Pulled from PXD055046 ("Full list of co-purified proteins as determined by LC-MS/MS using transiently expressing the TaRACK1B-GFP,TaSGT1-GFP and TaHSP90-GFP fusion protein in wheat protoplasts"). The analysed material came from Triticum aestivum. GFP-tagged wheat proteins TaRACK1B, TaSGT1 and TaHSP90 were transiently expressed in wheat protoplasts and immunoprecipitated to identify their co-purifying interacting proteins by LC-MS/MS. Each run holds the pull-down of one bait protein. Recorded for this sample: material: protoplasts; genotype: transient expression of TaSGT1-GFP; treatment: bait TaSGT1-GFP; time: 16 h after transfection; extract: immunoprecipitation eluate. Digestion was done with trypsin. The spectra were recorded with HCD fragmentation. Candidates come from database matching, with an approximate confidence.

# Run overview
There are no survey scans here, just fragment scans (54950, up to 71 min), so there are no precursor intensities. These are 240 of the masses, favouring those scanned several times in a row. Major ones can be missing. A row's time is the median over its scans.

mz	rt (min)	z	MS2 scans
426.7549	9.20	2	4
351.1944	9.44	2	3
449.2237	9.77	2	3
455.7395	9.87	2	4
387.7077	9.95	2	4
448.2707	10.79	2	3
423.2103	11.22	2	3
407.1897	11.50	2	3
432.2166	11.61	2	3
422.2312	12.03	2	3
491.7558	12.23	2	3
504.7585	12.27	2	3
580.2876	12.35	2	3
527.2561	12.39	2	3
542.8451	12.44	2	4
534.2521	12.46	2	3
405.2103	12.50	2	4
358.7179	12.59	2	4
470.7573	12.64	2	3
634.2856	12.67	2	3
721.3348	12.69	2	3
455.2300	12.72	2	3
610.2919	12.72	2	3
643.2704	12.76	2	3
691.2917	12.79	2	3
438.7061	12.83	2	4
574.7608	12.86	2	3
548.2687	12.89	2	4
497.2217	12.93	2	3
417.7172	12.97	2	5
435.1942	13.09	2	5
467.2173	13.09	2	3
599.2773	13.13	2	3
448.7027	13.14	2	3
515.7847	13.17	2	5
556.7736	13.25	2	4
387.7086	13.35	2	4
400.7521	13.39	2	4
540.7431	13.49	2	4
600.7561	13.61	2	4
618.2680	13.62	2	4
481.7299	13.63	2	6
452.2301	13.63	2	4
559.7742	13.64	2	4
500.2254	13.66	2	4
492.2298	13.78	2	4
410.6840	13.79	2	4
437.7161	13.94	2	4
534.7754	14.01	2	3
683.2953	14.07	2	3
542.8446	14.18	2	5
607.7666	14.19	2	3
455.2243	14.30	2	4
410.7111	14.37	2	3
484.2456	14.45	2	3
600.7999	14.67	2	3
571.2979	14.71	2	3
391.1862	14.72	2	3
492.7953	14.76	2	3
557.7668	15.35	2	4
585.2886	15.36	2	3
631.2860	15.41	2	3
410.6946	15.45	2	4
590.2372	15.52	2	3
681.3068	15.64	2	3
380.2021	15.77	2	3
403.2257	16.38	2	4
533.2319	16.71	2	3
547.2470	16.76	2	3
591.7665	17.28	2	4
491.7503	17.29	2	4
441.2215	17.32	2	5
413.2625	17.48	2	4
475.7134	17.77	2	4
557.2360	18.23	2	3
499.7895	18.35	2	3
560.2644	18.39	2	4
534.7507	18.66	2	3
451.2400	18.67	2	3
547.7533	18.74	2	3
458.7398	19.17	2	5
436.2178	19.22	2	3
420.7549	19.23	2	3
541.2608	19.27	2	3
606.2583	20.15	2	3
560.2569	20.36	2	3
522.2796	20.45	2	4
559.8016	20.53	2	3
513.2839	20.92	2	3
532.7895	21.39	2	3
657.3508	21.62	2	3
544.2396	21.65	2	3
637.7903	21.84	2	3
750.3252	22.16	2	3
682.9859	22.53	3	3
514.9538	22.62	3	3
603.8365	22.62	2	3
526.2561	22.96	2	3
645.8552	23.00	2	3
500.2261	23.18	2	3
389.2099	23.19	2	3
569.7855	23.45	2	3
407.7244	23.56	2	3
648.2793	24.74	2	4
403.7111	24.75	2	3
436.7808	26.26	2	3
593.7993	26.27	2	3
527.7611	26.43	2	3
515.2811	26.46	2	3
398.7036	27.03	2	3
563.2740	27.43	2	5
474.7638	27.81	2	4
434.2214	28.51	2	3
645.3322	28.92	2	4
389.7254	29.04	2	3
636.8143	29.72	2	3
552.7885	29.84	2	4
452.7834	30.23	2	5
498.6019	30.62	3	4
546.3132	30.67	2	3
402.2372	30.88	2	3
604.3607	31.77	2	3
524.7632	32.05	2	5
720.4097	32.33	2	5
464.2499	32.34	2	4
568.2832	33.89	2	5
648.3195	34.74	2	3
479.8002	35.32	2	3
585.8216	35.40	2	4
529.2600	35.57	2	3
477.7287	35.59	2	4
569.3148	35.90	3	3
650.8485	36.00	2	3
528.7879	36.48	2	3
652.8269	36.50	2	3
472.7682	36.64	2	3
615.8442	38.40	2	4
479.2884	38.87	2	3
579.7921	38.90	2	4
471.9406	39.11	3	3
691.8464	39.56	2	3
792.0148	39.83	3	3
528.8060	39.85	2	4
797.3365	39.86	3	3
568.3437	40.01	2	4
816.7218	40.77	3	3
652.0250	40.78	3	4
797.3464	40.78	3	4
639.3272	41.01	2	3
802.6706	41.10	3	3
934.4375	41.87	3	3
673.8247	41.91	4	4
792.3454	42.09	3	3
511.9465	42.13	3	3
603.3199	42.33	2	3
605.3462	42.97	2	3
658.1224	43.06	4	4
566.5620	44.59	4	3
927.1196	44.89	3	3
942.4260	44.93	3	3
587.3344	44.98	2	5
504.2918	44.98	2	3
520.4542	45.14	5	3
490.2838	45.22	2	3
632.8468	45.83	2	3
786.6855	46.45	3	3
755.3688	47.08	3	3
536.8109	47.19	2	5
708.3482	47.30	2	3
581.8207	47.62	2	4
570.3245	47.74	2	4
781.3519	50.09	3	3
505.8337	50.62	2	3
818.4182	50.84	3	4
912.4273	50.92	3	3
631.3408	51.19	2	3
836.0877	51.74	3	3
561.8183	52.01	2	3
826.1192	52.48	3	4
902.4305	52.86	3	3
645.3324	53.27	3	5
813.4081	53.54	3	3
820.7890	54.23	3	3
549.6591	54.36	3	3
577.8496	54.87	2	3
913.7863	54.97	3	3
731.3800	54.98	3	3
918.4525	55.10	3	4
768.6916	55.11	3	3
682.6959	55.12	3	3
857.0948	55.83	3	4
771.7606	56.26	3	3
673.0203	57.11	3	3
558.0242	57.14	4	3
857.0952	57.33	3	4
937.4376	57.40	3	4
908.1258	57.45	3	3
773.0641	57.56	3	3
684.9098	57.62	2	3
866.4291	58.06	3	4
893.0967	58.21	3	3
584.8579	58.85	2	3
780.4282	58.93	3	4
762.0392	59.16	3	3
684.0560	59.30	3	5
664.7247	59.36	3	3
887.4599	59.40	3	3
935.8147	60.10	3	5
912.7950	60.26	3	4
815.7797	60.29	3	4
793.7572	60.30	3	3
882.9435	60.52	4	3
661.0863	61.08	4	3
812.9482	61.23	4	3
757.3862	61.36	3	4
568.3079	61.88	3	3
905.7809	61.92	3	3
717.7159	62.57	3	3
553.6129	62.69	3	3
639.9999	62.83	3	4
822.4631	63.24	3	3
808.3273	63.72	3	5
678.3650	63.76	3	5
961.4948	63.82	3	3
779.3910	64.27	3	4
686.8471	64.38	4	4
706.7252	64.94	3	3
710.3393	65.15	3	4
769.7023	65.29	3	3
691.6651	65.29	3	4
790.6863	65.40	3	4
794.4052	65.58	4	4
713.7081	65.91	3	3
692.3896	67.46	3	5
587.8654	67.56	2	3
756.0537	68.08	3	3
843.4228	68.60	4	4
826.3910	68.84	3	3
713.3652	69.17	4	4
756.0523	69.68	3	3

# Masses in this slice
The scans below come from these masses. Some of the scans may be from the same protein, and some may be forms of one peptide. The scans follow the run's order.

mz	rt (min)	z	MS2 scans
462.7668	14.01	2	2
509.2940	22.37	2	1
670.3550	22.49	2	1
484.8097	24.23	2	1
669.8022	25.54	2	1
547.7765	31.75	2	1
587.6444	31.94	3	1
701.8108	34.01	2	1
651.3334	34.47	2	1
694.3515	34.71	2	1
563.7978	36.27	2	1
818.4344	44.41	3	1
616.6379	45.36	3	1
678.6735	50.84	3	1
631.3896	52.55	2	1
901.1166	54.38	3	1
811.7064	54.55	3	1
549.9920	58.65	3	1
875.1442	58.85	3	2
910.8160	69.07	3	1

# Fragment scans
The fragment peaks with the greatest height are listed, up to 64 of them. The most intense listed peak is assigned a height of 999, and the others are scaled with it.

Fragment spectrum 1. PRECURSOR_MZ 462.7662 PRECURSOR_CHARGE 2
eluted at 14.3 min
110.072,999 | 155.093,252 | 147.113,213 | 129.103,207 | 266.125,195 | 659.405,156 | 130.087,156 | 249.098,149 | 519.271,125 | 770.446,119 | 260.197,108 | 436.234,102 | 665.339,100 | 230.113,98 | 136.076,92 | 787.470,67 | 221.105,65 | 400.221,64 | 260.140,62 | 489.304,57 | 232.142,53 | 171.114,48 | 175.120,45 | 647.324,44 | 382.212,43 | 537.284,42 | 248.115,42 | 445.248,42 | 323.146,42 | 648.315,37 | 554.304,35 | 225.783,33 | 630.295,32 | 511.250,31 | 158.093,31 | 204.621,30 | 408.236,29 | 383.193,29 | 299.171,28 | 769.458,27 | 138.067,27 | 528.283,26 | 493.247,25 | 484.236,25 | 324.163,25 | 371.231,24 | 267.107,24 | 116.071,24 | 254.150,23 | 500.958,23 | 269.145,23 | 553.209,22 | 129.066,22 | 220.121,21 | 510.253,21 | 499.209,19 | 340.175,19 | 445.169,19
Identified fragments: 147.113 (y1) | 260.197 (y2) | 489.304 (y4) | 659.405 (y6) | 787.470 (y7) | 266.125 (b2) | 323.146 (b3) | 436.234 (b4) | 537.284 (b5) | 269.145 (b5++) | 665.339 (b6) | 129.103 (y1-H2O) | 130.087 (y1-NH3) | 371.231 (y3-NH3) | 769.458 (y7-H2O) | 770.446 (y7-NH3) | 248.115 (b2-H2O) | 249.098 (b2-NH3) | 519.271 (b5-H2O) | 260.140 (b5-H2O++) | 647.324 (b6-H2O) | 648.315 (b6-NH3) | 324.163 (b6-H2O++) | 408.236 (a4) | 171.114 (internal GI) | 230.113 (internal TQ) | 299.171 (internal QGI) | 400.221 (internal QGIT) | 110.072 (immonium H)
Best match: HQGITQLK - 99%
Protein: Ribosomal protein L15 (CAMPLR22A2D_LOCUS2234, A0A9R1KZ79)

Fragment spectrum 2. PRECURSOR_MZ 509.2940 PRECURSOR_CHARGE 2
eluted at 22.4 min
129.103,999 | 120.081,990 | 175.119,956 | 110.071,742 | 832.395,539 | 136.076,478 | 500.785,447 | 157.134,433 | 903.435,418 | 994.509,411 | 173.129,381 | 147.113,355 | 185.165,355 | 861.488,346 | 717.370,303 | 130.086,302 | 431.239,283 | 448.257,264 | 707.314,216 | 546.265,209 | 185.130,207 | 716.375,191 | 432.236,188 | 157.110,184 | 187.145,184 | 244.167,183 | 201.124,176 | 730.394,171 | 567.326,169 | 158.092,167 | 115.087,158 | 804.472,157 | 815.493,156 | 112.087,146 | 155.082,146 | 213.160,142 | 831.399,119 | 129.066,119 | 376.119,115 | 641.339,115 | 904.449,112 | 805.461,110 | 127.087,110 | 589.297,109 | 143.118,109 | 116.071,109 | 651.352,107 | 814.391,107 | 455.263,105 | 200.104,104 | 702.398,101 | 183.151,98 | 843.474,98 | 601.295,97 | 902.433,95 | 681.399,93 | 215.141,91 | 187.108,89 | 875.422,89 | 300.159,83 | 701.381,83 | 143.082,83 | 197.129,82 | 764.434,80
Identified fragments: 175.119 (y1) | 651.352 (y5) | 764.434 (y6) | 861.488 (y7) | 567.326 (b5) | 730.394 (b6) | 843.474 (b7) | 157.110 (y1-H2O) | 158.092 (y1-NH3) | 702.398 (a6) | 500.785 (precursor-NH3++) | 112.087 (immonium R-NH3) | 136.076 (immonium Y)
Best match: RPLAEYLR - 65% or RPLAEYIR - 35%
Protein: Uncharacterized protein (LOC123187823, A0A3B6ATW2)

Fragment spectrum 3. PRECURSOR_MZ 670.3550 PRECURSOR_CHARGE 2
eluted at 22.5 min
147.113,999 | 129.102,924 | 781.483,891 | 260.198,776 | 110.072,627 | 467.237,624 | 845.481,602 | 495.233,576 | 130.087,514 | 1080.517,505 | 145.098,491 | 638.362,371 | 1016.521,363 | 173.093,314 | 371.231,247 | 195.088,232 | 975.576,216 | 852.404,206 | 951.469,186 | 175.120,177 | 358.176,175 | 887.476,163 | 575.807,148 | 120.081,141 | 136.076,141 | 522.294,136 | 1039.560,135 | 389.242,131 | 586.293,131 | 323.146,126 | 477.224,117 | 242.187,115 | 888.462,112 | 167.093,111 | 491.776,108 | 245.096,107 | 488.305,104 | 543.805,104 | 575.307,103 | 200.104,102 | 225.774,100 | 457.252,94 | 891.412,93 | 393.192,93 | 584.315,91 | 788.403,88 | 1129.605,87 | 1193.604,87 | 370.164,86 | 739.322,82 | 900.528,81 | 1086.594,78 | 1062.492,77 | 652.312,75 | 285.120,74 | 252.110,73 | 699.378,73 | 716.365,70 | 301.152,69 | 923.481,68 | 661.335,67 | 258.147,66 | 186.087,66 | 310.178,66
Identified fragments: 147.113 (y1) | 260.198 (y2) | 389.242 (y3) | 488.305 (y4) | 845.481 (y7) | 491.776 (y8++) | 1039.560 (y9) | 584.315 (y10++) | 173.093 (b2) | 301.152 (b3) | 358.176 (b4) | 495.233 (b5) | 739.322 (b7) | 370.164 (b7++) | 852.404 (b8) | 951.469 (b9) | 1080.517 (b10) | 1193.604 (b11) | 129.102 (y1-H2O) | 130.087 (y1-NH3) | 242.187 (y2-H2O) | 371.231 (y3-H2O) | 781.483 (y7-CH4SO) | 575.307 (y10-H2O++) | 575.807 (y10-NH3++) | 477.224 (b5-H2O) | 788.403 (b8-CH4SO) | 887.476 (b9-CH4SO) | 467.237 (b9-H2O++) | 1016.521 (b10-CH4SO) | 1129.605 (b11-CH4SO) | 145.098 (a2) | 923.481 (a9) | 638.362 (precursor-CH4SO++) | 167.093 (internal GH-CO) | 186.087 (internal QG) | 195.088 (internal GH) | 200.104 (internal AQ) | 245.096 (internal PM[+15.9949]) | 323.146 (internal QGH) | 457.252 (internal PM[+15.9949]LV) | 586.293 (internal PM[+15.9949]LVE) | 699.378 (internal PM[+15.9949]LVEL) | 110.072 (immonium H)
Best match: TAQGHPM[+15.9949]LVELK - 99%
Protein: U6 snRNA-associated Sm-like protein LSm4 (LSM4, A0A9R1F601)

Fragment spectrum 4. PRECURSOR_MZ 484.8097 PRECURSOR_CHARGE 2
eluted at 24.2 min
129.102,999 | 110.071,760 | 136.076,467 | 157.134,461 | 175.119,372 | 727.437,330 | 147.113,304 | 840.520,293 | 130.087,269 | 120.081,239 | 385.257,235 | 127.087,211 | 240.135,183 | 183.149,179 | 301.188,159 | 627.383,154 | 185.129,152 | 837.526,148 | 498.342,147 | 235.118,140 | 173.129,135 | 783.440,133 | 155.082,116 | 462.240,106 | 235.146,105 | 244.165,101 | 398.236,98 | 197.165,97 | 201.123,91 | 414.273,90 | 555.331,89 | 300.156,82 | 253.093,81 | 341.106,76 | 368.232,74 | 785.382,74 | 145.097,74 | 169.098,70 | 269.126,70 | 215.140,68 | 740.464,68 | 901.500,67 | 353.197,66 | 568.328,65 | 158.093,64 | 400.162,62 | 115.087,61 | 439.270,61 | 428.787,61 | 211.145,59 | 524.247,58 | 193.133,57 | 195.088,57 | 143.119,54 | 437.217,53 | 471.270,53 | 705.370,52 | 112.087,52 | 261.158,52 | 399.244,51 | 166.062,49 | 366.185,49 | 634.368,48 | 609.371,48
Identified fragments: 147.113 (y1) | 244.165 (y2) | 301.188 (y3) | 414.273 (y4) | 727.437 (y7) | 840.520 (y8) | 129.102 (y1-H2O) | 130.087 (y1-NH3)
Best match: KLAEILGPK - 99%
Protein: glutamine--tRNA ligase (CFC21_034386, A0A9R1JL21)

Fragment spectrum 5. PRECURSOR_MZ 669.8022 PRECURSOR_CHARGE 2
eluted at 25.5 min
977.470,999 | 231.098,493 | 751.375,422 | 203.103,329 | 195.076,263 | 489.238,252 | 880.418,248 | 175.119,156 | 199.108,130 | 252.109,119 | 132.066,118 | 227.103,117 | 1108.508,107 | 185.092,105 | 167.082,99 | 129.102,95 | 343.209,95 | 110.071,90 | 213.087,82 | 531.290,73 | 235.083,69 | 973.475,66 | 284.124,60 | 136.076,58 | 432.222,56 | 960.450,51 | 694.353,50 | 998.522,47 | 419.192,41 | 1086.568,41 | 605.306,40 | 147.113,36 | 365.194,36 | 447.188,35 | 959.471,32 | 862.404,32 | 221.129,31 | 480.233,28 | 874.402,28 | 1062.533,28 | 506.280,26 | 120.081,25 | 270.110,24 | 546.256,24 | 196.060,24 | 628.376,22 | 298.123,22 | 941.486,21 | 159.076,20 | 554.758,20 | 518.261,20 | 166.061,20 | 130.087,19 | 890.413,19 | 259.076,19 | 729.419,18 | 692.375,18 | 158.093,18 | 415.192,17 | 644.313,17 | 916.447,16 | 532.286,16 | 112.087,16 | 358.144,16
Identified fragments: none made
Best match: unknown
Seems to contain ions of: NHIVTEWDAPR [z=2] - 175.119 (y1) | 252.109 (b2) | 343.209 (y3) | 365.194 (b3) | 644.313 (y5) | 694.353 (b6) | 874.402 (y7) | 973.475 (y8)

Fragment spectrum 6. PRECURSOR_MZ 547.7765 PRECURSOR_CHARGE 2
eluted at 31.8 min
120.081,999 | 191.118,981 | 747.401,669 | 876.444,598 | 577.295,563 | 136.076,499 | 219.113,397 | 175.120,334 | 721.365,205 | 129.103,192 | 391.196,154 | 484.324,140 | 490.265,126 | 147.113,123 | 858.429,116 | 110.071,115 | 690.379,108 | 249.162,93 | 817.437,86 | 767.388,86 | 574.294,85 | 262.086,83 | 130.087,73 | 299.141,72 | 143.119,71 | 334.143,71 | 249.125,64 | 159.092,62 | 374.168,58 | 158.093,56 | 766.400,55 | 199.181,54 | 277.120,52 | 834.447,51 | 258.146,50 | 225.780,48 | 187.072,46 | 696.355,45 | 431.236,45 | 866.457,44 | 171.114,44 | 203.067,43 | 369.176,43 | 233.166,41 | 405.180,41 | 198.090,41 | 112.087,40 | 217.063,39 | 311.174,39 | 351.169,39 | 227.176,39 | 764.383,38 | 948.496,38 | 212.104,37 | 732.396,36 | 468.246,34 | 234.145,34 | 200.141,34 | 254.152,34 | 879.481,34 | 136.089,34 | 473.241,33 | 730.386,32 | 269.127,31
Identified fragments: 175.120 (y1) | 391.196 (y3) | 490.265 (y4) | 577.295 (y5) | 690.379 (y6) | 747.401 (y7) | 876.444 (y8) | 219.113 (b2) | 405.180 (b4) | 158.093 (y1-NH3) | 374.168 (y3-NH3) | 473.241 (y4-NH3) | 858.429 (y8-H2O) | 191.118 (a2) | 143.119 (internal GI-CO) | 171.114 (internal GI) | 187.072 (internal EG) | 249.125 (internal FE-CO) | 258.146 (internal GIS) | 277.120 (internal FE) | 334.143 (internal FEG) | 112.087 (immonium R-NH3) | 120.081 (immonium F)
Best match: AFEGISVSER - 99%
Protein: Tyrosine specific protein phosphatases domain-containing protein (LOC123111368, A0A3B6LI86)
Likely co-fragmented peptide: M[+15.9949]NIFGVENR [z=2] - 262.086 (b2) | 574.294 (y5) | 721.365 (y6) | 834.447 (y7) | 948.496 (y8)

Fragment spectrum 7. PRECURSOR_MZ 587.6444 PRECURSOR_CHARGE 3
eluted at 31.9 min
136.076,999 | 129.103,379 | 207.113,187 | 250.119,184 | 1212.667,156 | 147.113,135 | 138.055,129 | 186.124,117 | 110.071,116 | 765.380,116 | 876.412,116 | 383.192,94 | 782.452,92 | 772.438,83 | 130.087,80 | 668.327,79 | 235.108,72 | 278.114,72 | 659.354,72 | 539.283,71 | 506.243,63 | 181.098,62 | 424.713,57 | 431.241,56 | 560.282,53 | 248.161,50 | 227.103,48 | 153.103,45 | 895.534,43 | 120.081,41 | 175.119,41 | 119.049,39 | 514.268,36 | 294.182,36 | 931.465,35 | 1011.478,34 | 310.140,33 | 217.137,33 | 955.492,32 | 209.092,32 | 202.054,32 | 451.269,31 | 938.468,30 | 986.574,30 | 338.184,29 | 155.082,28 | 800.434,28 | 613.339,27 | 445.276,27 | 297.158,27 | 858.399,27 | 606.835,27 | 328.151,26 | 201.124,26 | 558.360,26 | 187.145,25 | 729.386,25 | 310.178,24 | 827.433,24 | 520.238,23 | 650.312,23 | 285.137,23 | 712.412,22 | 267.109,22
Identified fragments: 147.113 (y1) | 294.182 (y2) | 431.241 (y3) | 560.282 (y4) | 659.354 (y5) | 772.438 (y6) | 986.574 (y8) | 1212.667 (y10) | 606.835 (y10++) | 235.108 (b2) | 876.412 (b8) | 129.103 (y1-H2O) | 130.087 (y1-NH3) | 858.399 (b8-H2O) | 207.113 (a2) | 186.124 (internal GK) | 209.092 (internal PE-H2O) | 227.103 (internal PE) | 267.109 (internal EH) | 285.137 (internal HF) | 310.140 (internal PET-H2O) | 328.151 (internal PET) | 110.071 (immonium H) | 120.081 (immonium F) | 136.076 (immonium Y)
Best match: YAEGKPETILVEHFK - 99%
Protein: Phosphoinositide phosphatase SAC9 (LOC123110091, A0A3B6LFA8)
Likely co-fragmented peptide: NYISHLLNAK [z=2] - 278.114 (b2) | 445.276 (y4) | 558.360 (y5) | 782.452 (y7) | 895.534 (y8)

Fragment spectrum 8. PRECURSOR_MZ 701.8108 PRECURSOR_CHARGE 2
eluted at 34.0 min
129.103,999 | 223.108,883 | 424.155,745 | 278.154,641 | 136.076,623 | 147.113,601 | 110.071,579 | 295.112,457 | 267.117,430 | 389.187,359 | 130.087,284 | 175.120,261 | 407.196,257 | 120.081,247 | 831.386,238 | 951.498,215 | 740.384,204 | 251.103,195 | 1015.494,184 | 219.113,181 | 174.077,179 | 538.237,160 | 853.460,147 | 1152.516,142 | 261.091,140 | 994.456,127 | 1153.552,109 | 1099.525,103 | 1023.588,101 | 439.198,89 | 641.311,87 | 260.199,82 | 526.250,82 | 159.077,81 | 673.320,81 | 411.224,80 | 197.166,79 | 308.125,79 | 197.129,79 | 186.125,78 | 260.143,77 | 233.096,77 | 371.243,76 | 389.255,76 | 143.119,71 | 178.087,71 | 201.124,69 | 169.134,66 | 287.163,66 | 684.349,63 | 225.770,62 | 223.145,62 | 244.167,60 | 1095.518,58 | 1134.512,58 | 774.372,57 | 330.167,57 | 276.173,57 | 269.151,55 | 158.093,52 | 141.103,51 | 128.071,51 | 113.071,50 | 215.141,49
Identified fragments: none made
Best match: no peptide assigned

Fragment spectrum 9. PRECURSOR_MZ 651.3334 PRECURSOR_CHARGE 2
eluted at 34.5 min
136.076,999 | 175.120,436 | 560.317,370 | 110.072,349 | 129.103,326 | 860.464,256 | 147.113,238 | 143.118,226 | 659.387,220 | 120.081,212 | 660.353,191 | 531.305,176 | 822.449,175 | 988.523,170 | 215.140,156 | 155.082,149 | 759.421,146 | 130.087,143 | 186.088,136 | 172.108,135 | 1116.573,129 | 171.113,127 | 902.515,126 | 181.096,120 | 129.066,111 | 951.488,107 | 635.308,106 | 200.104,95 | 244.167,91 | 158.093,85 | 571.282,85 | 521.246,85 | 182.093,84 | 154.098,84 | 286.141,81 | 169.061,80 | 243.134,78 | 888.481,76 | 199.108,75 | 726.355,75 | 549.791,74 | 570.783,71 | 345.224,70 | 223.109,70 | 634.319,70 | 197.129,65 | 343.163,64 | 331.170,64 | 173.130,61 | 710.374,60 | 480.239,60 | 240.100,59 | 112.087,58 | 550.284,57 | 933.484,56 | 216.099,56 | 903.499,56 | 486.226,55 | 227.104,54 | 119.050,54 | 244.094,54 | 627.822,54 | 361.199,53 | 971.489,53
Identified fragments: 175.120 (y1) | 361.199 (y2) | 531.305 (y4) | 660.353 (y5) | 759.421 (y6) | 860.464 (y7) | 988.523 (y8) | 1116.573 (y9) | 186.088 (b2) | 971.489 (y8-NH3) | 549.791 (y9-H2O++) | 550.284 (y9-NH3++) | 169.061 (b2-NH3) | 158.093 (a2) | 286.141 (internal VEG) | 112.087 (immonium R-NH3)
Best match: GQQQTVEGLWR - 99%
Protein: Phosphoinositide phosphatase SAC9 (LOC123110091, A0A3B6LFA8)

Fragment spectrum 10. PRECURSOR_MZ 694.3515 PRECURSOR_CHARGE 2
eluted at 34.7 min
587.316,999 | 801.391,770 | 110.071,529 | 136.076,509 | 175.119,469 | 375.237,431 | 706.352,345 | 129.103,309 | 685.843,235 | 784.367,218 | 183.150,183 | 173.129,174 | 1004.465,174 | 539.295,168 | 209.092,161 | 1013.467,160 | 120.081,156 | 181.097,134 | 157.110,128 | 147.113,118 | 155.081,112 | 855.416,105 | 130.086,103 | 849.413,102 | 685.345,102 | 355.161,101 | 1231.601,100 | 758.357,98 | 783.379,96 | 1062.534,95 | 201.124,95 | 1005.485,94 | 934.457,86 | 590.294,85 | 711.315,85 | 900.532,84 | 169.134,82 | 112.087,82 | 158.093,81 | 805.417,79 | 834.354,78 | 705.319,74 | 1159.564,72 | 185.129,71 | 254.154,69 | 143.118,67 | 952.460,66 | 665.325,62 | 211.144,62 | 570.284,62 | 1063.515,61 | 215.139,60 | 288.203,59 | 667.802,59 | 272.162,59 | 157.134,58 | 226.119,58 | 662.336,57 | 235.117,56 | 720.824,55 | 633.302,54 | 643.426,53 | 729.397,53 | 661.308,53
Identified fragments: 175.119 (y1) | 288.203 (y2) | 375.237 (y3) | 587.316 (y5) | 849.413 (y7) | 1063.515 (y9) | 1231.601 (y11) | 539.295 (b5) | 801.391 (b7) | 1013.467 (b9) | 157.110 (y1-H2O) | 158.093 (y1-NH3) | 570.284 (y5-NH3) | 783.379 (b7-H2O) | 784.367 (b7-NH3) | 685.345 (precursor-H2O++) | 685.843 (precursor-NH3++) | 173.129 (internal SL-CO) | 201.124 (internal SL) | 112.087 (immonium R-NH3) | 120.081 (immonium F)
Best match: RPAVDFDPDSLR - 99%
Protein: Tyrosine specific protein phosphatases domain-containing protein (LOC123111368, A0A3B6LI86)

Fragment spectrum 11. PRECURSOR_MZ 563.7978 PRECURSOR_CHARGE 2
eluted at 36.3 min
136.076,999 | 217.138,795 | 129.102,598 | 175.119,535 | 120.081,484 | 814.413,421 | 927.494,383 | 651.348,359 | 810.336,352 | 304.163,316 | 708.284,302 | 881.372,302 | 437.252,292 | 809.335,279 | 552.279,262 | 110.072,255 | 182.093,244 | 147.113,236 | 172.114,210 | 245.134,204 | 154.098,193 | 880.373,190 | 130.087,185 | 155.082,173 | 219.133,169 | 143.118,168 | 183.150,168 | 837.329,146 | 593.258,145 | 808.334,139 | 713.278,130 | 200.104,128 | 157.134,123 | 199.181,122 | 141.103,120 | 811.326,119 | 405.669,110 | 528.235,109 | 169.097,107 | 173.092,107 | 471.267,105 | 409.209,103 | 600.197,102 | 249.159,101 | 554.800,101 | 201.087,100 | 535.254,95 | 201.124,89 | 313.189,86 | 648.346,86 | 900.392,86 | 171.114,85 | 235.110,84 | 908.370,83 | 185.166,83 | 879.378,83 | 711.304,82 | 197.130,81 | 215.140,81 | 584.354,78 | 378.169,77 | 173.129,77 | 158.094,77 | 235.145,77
Identified fragments: 175.119 (y1) | 437.252 (y3) | 552.279 (y4) | 651.348 (y5) | 814.413 (y6) | 927.494 (y7) | 200.104 (b2) | 313.189 (b3) | 158.094 (y1-NH3) | 535.254 (y4-NH3) | 182.093 (b2-H2O) | 554.800 (precursor-H2O++) | 378.169 (internal YVD) | 136.076 (immonium Y)
Best match: QALYVDYVR - 95%
Protein: Phosphoinositide phosphatase SAC9 (LOC123110091, A0A3B6LFA8)

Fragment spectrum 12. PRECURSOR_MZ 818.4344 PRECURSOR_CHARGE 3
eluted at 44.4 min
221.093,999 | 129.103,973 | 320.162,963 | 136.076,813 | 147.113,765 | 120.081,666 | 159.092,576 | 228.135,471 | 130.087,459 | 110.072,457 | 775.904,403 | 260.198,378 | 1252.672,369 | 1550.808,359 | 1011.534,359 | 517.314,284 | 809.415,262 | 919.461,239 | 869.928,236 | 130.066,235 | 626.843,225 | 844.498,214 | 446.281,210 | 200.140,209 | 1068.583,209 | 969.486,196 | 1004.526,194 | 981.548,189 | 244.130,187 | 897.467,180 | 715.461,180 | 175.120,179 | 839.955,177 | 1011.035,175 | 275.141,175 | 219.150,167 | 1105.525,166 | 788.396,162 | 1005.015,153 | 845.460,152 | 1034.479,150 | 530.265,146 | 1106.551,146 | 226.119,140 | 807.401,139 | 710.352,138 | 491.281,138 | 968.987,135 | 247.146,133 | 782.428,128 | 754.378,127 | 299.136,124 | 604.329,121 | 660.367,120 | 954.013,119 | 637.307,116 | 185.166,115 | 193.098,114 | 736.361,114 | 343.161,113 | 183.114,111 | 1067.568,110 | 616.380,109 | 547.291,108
Identified fragments: 147.113 (y1) | 260.198 (y2) | 446.281 (y3) | 517.314 (y4) | 616.380 (y5) | 715.461 (y6) | 844.498 (y7) | 981.548 (y8) | 491.281 (y8++) | 1068.583 (y9) | 1252.672 (y11) | 626.843 (y11++) | 1550.808 (y14) | 775.904 (y14++) | 839.955 (y15++) | 897.467 (y16++) | 954.013 (y17++) | 1011.035 (y18++) | 1067.568 (y19++) | 221.093 (b2) | 320.162 (b3) | 547.291 (b5) | 660.367 (b6) | 869.928 (b16++) | 919.461 (b17++) | 968.987 (b18++) | 1004.526 (b19++) | 129.103 (y1-H2O) | 130.087 (y1-NH3) | 530.265 (b5-NH3) | 193.098 (a2) | 200.140 (internal IN-CO) | 228.135 (internal IN) | 244.130 (internal DK) | 299.136 (internal PSN) | 343.161 (internal NLD) | 110.072 (immonium H) | 136.076 (immonium Y) | 159.092 (immonium W) | 969.486 (b18++ isotope) | 1011.534 (y18++ isotope)
Best match: YGVINLDKPSNPSSHEVVAWIK - 99%
Protein: Uncharacterized protein (LOC123187823, A0A3B6ATW2)

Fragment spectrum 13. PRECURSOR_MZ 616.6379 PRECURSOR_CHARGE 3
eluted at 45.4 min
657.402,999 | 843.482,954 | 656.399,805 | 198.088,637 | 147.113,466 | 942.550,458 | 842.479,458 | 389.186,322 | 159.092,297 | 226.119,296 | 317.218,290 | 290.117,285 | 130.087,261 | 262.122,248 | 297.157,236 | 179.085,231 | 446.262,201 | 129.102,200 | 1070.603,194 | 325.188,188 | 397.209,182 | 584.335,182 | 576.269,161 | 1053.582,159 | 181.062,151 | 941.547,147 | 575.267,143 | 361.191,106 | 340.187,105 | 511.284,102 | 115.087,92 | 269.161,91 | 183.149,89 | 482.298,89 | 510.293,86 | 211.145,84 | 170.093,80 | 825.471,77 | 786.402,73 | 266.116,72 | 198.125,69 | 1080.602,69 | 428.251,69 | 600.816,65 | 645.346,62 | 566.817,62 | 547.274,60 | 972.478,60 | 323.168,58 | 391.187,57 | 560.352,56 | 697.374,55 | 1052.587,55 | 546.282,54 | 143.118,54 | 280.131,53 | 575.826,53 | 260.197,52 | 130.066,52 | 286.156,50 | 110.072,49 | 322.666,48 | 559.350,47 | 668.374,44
Identified fragments: none made
Best match: no reliable match

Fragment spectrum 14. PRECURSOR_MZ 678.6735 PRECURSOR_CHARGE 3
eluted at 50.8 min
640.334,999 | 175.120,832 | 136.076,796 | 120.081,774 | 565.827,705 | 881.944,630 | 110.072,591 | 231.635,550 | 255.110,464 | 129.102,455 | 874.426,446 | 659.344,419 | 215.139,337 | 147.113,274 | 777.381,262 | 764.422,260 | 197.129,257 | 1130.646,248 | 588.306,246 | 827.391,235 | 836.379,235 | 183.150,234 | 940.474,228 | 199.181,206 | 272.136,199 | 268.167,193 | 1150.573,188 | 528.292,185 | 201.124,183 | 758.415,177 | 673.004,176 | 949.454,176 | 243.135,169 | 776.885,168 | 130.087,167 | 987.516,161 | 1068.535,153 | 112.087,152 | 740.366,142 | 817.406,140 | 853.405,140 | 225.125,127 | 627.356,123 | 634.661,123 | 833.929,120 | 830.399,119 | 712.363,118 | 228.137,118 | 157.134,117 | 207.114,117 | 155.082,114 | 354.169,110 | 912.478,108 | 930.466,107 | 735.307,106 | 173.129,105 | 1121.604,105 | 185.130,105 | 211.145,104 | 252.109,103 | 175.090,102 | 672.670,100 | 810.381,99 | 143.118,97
Identified fragments: 175.120 (y1) | 231.635 (y3++) | 853.405 (y6) | 712.363 (y11++) | 776.885 (y12++) | 881.944 (y14++) | 640.334 (y15+++) | 272.136 (b2) | 740.366 (b6) | 827.391 (b7) | 940.474 (b8) | 1068.535 (b9) | 930.466 (b15++) | 836.379 (y6-NH3) | 949.454 (y7-NH3) | 255.110 (b2-NH3) | 912.478 (a8) | 672.670 (precursor-H2O+++) | 673.004 (precursor-NH3+++) | 112.087 (immonium R-NH3) | 120.081 (immonium F) | 777.381 (y12++ isotope)
Best match: DRPIEESLQLFEDMRR - 99%
Protein: glutamine--tRNA ligase (CFC21_034386, A0A9R1JL21)

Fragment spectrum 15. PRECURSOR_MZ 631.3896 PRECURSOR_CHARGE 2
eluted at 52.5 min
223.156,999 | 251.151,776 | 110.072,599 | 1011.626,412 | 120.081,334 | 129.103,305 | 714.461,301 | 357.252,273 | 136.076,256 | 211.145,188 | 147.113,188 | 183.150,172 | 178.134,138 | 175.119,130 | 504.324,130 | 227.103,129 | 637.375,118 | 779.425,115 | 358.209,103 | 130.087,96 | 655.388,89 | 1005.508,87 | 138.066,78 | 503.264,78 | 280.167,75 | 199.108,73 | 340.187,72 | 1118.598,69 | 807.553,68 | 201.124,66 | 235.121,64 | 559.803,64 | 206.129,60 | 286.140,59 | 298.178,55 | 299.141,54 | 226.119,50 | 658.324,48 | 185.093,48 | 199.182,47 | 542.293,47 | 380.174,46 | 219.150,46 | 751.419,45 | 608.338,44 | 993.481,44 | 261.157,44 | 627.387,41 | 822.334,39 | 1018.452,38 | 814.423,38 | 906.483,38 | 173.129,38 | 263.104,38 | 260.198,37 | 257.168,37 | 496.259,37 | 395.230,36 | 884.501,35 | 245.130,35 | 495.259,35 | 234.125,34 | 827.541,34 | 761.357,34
Identified fragments: 147.113 (y1) | 260.198 (y2) | 357.252 (y3) | 504.324 (y4) | 714.461 (y6) | 827.541 (y7) | 1011.626 (y9) | 251.151 (b2) | 129.103 (y1-H2O) | 130.087 (y1-NH3) | 223.156 (a2) | 173.129 (internal SI-CO) | 183.150 (internal LP-CO) | 185.093 (internal PS) | 201.124 (internal SI) | 211.145 (internal LP) | 245.130 (internal FP) | 280.167 (internal LPS-H2O) | 298.178 (internal LPS) | 395.230 (internal PSIP) | 655.388 (internal PSIPIF) | 110.072 (immonium H) | 120.081 (immonium F)
Best match: HLPSIPIFPLK - 99%
Protein: Phosphoinositide phosphatase SAC9 (LOC123110091, A0A3B6LFA8)

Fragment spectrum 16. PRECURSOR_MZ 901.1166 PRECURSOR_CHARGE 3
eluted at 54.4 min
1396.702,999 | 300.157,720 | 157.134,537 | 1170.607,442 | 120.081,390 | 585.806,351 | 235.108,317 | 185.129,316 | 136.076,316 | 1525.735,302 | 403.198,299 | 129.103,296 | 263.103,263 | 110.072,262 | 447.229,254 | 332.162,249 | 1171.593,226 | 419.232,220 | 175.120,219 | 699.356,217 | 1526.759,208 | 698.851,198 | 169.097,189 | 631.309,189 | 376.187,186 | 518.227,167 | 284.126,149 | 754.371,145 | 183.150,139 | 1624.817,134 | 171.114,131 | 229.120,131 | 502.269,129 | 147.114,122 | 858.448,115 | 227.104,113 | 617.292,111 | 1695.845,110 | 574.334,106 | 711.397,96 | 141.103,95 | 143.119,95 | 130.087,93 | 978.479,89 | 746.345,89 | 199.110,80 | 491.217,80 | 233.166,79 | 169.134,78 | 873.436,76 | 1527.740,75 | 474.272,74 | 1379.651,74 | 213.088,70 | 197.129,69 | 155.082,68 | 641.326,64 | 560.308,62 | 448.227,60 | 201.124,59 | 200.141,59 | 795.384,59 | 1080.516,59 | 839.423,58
Identified fragments: 175.120 (y1) | 574.334 (y5) | 711.397 (y6) | 1170.607 (y10) | 585.806 (y10++) | 1396.702 (y12) | 698.851 (y12++) | 1525.735 (y13) | 1624.817 (y14) | 1695.845 (y15) | 185.129 (b2) | 300.157 (b3) | 447.229 (b4) | 560.308 (b5) | 641.326 (y11-H2O++) | 839.423 (y15-H2O++) | 754.371 (b7-H2O) | 157.134 (a2) | 419.232 (a4) | 141.103 (internal PA-CO) | 143.119 (internal AV-CO) | 169.097 (internal PA) | 171.114 (internal AV) | 199.110 (internal EP-CO) | 201.124 (internal ID-CO) | 213.088 (internal DP) | 227.104 (internal EP) | 229.120 (internal ID) | 235.108 (internal AY) | 263.103 (internal DF) | 284.126 (internal DPA) | 332.162 (internal PAY) | 376.187 (internal IDF) | 403.198 (internal PAYA) | 491.217 (internal DFID) | 502.269 (internal PAYAV) | 631.309 (internal PAYAVE) | 110.072 (immonium H) | 120.081 (immonium F) | 136.076 (immonium Y) | 699.356 (y12++ isotope)
Best match: AIDFIDPAYAVEPEPSQFHSNVVR - 99%
Protein: Prolyl endopeptidase (CFC21_111986, A0A9R1NFM8)

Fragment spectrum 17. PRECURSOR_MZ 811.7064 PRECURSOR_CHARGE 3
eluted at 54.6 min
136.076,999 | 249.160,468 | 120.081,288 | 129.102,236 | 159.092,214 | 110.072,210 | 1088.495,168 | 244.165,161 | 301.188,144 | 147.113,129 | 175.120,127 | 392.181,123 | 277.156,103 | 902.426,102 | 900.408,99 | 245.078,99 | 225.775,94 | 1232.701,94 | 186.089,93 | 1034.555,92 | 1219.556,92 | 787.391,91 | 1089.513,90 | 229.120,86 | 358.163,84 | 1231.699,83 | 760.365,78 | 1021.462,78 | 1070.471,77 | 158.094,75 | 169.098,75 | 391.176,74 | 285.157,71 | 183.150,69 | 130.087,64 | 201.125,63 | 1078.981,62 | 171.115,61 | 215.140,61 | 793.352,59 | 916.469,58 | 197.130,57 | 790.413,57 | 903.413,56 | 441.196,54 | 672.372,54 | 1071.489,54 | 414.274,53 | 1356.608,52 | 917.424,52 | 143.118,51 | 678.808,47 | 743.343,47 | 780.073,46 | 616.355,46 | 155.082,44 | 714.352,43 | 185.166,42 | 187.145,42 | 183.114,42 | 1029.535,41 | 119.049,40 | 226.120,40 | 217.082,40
Identified fragments: 147.113 (y1) | 244.165 (y2) | 301.188 (y3) | 414.274 (y4) | 672.372 (y7) | 787.391 (y8) | 902.426 (y9) | 1088.495 (y10) | 1219.556 (y11) | 1356.608 (y12) | 678.808 (y12++) | 793.352 (y14++) | 900.408 (y16++) | 1021.462 (y18++) | 1078.981 (y19++) | 277.156 (b2) | 392.181 (b3) | 129.102 (y1-H2O) | 130.087 (y1-NH3) | 1070.471 (y10-H2O) | 1071.489 (y10-NH3) | 249.160 (a2) | 143.118 (internal LG-CO) | 155.082 (internal GP) | 171.115 (internal LG) | 183.114 (internal SL-H2O) | 187.145 (internal LT-CO) | 197.130 (internal LT-H2O) | 201.125 (internal SL) | 215.140 (internal LT) | 217.082 (internal DE-CO) | 229.120 (internal LD) | 245.078 (internal DE) | 358.163 (internal LDE) | 110.072 (immonium H) | 136.076 (immonium Y) | 159.092 (immonium W)
Best match: YLDELTLNDHMWDDGNSLGPK - 99%
Protein: Proteasome subunit beta (A0A3B6IN84)

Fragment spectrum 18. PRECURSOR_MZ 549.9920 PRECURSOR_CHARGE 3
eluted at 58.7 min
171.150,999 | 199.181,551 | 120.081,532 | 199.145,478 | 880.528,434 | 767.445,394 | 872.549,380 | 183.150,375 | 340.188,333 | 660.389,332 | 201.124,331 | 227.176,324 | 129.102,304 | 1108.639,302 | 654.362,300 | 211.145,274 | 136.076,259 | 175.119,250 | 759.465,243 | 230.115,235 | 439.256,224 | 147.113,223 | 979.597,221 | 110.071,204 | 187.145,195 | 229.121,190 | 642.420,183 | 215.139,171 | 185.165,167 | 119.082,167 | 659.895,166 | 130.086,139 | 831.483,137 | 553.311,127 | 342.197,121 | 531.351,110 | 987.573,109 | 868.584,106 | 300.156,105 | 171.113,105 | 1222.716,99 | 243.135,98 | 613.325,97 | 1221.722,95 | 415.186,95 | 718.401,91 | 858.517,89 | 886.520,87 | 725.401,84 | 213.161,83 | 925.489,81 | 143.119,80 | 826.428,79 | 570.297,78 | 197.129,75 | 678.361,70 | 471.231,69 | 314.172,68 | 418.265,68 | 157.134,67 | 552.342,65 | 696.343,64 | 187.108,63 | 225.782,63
Identified fragments: 175.119 (y1) | 553.311 (y4) | 654.362 (y5) | 767.445 (y6) | 880.528 (y7) | 979.597 (y8) | 1108.639 (y9) | 1221.722 (y10) | 659.895 (y11++) | 199.145 (b2) | 171.150 (a2) | 340.188 (internal PLE) | 439.256 (internal PLEV) | 471.231 (internal MPLE) | 552.342 (internal PLEVI) | 136.076 (immonium Y) | 1222.716 (y10 isotope)
Best match: VVMPLEVILTSYKR - 90%
Protein: Uncharacterized protein (LOC123187823, A0A3B6ATW2)

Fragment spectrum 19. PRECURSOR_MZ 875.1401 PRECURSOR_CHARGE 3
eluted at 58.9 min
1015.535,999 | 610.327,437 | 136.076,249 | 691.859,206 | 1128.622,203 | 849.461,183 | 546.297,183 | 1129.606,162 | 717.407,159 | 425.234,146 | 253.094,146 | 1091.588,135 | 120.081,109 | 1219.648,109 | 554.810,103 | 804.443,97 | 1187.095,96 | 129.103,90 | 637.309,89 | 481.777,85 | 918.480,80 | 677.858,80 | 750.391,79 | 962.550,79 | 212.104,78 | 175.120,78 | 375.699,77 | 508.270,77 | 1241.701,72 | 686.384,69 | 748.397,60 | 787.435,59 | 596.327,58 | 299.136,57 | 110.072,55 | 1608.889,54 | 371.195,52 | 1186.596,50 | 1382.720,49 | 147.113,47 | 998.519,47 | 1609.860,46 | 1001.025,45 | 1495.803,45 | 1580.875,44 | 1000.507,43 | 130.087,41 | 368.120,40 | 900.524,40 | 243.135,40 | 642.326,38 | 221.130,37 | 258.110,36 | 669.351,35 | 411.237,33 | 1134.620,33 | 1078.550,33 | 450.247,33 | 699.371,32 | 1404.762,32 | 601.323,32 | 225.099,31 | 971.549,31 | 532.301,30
Identified fragments: 175.120 (y1) | 450.247 (y4) | 717.407 (y7) | 804.443 (y8) | 918.480 (y9) | 1015.535 (y10) | 508.270 (y10++) | 1128.622 (y11) | 1241.701 (y12) | 1404.762 (y13) | 637.309 (b5) | 750.391 (b6) | 375.699 (b6++) | 849.461 (b7) | 425.234 (b7++) | 962.550 (b8) | 481.777 (b8++) | 1091.588 (b9) | 546.297 (b9++) | 1219.648 (b10) | 610.327 (b10++) | 1382.720 (b11) | 691.859 (b11++) | 1495.803 (b12) | 748.397 (b12++) | 1608.889 (b13) | 998.519 (y10-NH3) | 601.323 (b10-H2O++) | 1580.875 (a13) | 212.104 (internal PN) | 225.099 (internal DH-CO) | 243.135 (internal LE) | 253.094 (internal DH) | 258.110 (internal EQ) | 299.136 (internal PNS) | 368.120 (internal DHD) | 371.195 (internal LEQ) | 110.072 (immonium H) | 120.081 (immonium F) | 136.076 (immonium Y)
Best match: LRDHDLVLEQYLLPNSPGIAGFR - 99%
Protein: Phosphoinositide phosphatase SAC9 (LOC123110091, A0A3B6LFA8)

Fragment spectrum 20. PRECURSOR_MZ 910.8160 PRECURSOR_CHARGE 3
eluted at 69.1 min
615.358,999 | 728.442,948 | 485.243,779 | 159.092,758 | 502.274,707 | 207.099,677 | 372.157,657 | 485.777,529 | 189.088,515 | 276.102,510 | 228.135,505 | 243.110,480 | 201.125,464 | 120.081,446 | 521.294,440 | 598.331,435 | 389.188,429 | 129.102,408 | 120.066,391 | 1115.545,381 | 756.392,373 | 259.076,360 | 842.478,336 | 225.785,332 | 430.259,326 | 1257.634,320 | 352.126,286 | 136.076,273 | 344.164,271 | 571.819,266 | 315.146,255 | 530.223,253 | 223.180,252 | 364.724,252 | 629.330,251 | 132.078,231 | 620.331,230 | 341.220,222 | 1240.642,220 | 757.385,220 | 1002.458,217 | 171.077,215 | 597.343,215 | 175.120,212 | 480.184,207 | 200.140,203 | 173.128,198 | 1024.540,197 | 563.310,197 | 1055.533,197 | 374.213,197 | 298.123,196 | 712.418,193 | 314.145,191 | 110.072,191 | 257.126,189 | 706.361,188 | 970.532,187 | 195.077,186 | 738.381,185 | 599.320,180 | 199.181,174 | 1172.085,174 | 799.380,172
Identified fragments: 120.066 (y1) | 207.099 (y2) | 276.102 (b2) | 389.188 (b3) | 502.274 (b4) | 615.358 (b5) | 728.442 (b6) | 842.478 (b7) | 970.532 (b8) | 1257.634 (b11) | 189.088 (y2-H2O) | 1002.458 (y10-H2O) | 1115.545 (y11-H2O) | 259.076 (b2-NH3) | 372.157 (b3-NH3) | 485.243 (b4-NH3) | 597.343 (b5-H2O) | 598.331 (b5-NH3) | 1024.540 (b9-NH3) | 1240.642 (b11-NH3) | 173.128 (internal SL-CO) | 200.140 (internal LN-CO) | 201.125 (internal SL) | 228.135 (internal LN) | 243.110 (internal NQ) | 257.126 (internal QQ) | 314.145 (internal NQA) | 315.146 (internal WQ) | 341.220 (internal LLN) | 374.213 (internal M[+15.9949]II) | 159.092 (immonium W)
Best match: QM[+15.9949]IILLNQATDIINLWQQGGGSLST - 90%
Protein: 30S ribosomal protein 3, chloroplastic (CAMPLR22A2D_LOCUS3270, A0A9R1EU14)

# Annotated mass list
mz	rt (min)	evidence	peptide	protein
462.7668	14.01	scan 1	HQGITQLK	Ribosomal protein L15 (A0A9R1KZ79)
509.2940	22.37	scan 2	RPLAEYLR (I or L uncertain)	Uncharacterized protein (A0A3B6ATW2)
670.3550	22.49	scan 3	TAQGHPM[+15.9949]LVELK	LSM4
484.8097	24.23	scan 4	KLAEILGPK	glutamine--tRNA ligase (A0A9R1JL21)
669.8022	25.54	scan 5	unlabelled	-
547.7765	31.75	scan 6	AFEGISVSER	Tyrosine specific protein phosphatases domain-containing protein (A0A3B6LI86)
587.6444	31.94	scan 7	YAEGKPETILVEHFK	Phosphoinositide phosphatase SAC9 (A0A3B6LFA8)
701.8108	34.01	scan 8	unlabelled	-
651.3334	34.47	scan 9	GQQQTVEGLWR	Phosphoinositide phosphatase SAC9 (A0A3B6LFA8)
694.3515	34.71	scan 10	RPAVDFDPDSLR	Tyrosine specific protein phosphatases domain-containing protein (A0A3B6LI86)
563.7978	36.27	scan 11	QALYVDYVR	Phosphoinositide phosphatase SAC9 (A0A3B6LFA8)
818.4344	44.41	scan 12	YGVINLDKPSNPSSHEVVAWIK	Uncharacterized protein (A0A3B6ATW2)
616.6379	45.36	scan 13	unlabelled	-
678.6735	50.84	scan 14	DRPIEESLQLFEDMRR	glutamine--tRNA ligase (A0A9R1JL21)
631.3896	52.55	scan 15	HLPSIPIFPLK	Phosphoinositide phosphatase SAC9 (A0A3B6LFA8)
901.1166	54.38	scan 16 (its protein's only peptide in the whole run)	AIDFIDPAYAVEPEPSQFHSNVVR	Prolyl endopeptidase (A0A9R1NFM8) (rests on one peptide)
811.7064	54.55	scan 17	YLDELTLNDHMWDDGNSLGPK	Proteasome subunit beta (A0A3B6IN84)
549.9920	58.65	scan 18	VVMPLEVILTSYKR	Uncharacterized protein (A0A3B6ATW2)
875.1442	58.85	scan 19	LRDHDLVLEQYLLPNSPGIAGFR	Phosphoinositide phosphatase SAC9 (A0A3B6LFA8)
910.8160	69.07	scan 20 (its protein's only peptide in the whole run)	QM[+15.9949]IILLNQATDIINLWQQGGGSLST	30S ribosomal protein 3, chloroplastic (A0A9R1EU14) (rests on one peptide)

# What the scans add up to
- Scans 2, 12 and 18: 3 peptides of Uncharacterized protein (LOC123187823, A0A3B6ATW2). These scans cover residues 99-128 and 303-316 of its 608 residues.
- Scans 4 and 14: 2 peptides of glutamine--tRNA ligase (CFC21_034386, A0A9R1JL21). These scans cover residues 181-189 and 388-403 of its 797 residues.
- Scans 6 and 10: 2 peptides of Tyrosine specific protein phosphatases domain-containing protein (LOC123111368, A0A3B6LI86). These scans cover residues 157-168 and 260-269 of its 282 residues.
- Scans 7, 9, 11, 15 and 19: 5 peptides of Phosphoinositide phosphatase SAC9 (LOC123110091, A0A3B6LFA8). These scans cover residues 348-362, 394-404, 648-658, 1167-1175 and 1460-1482 of its 1623 residues.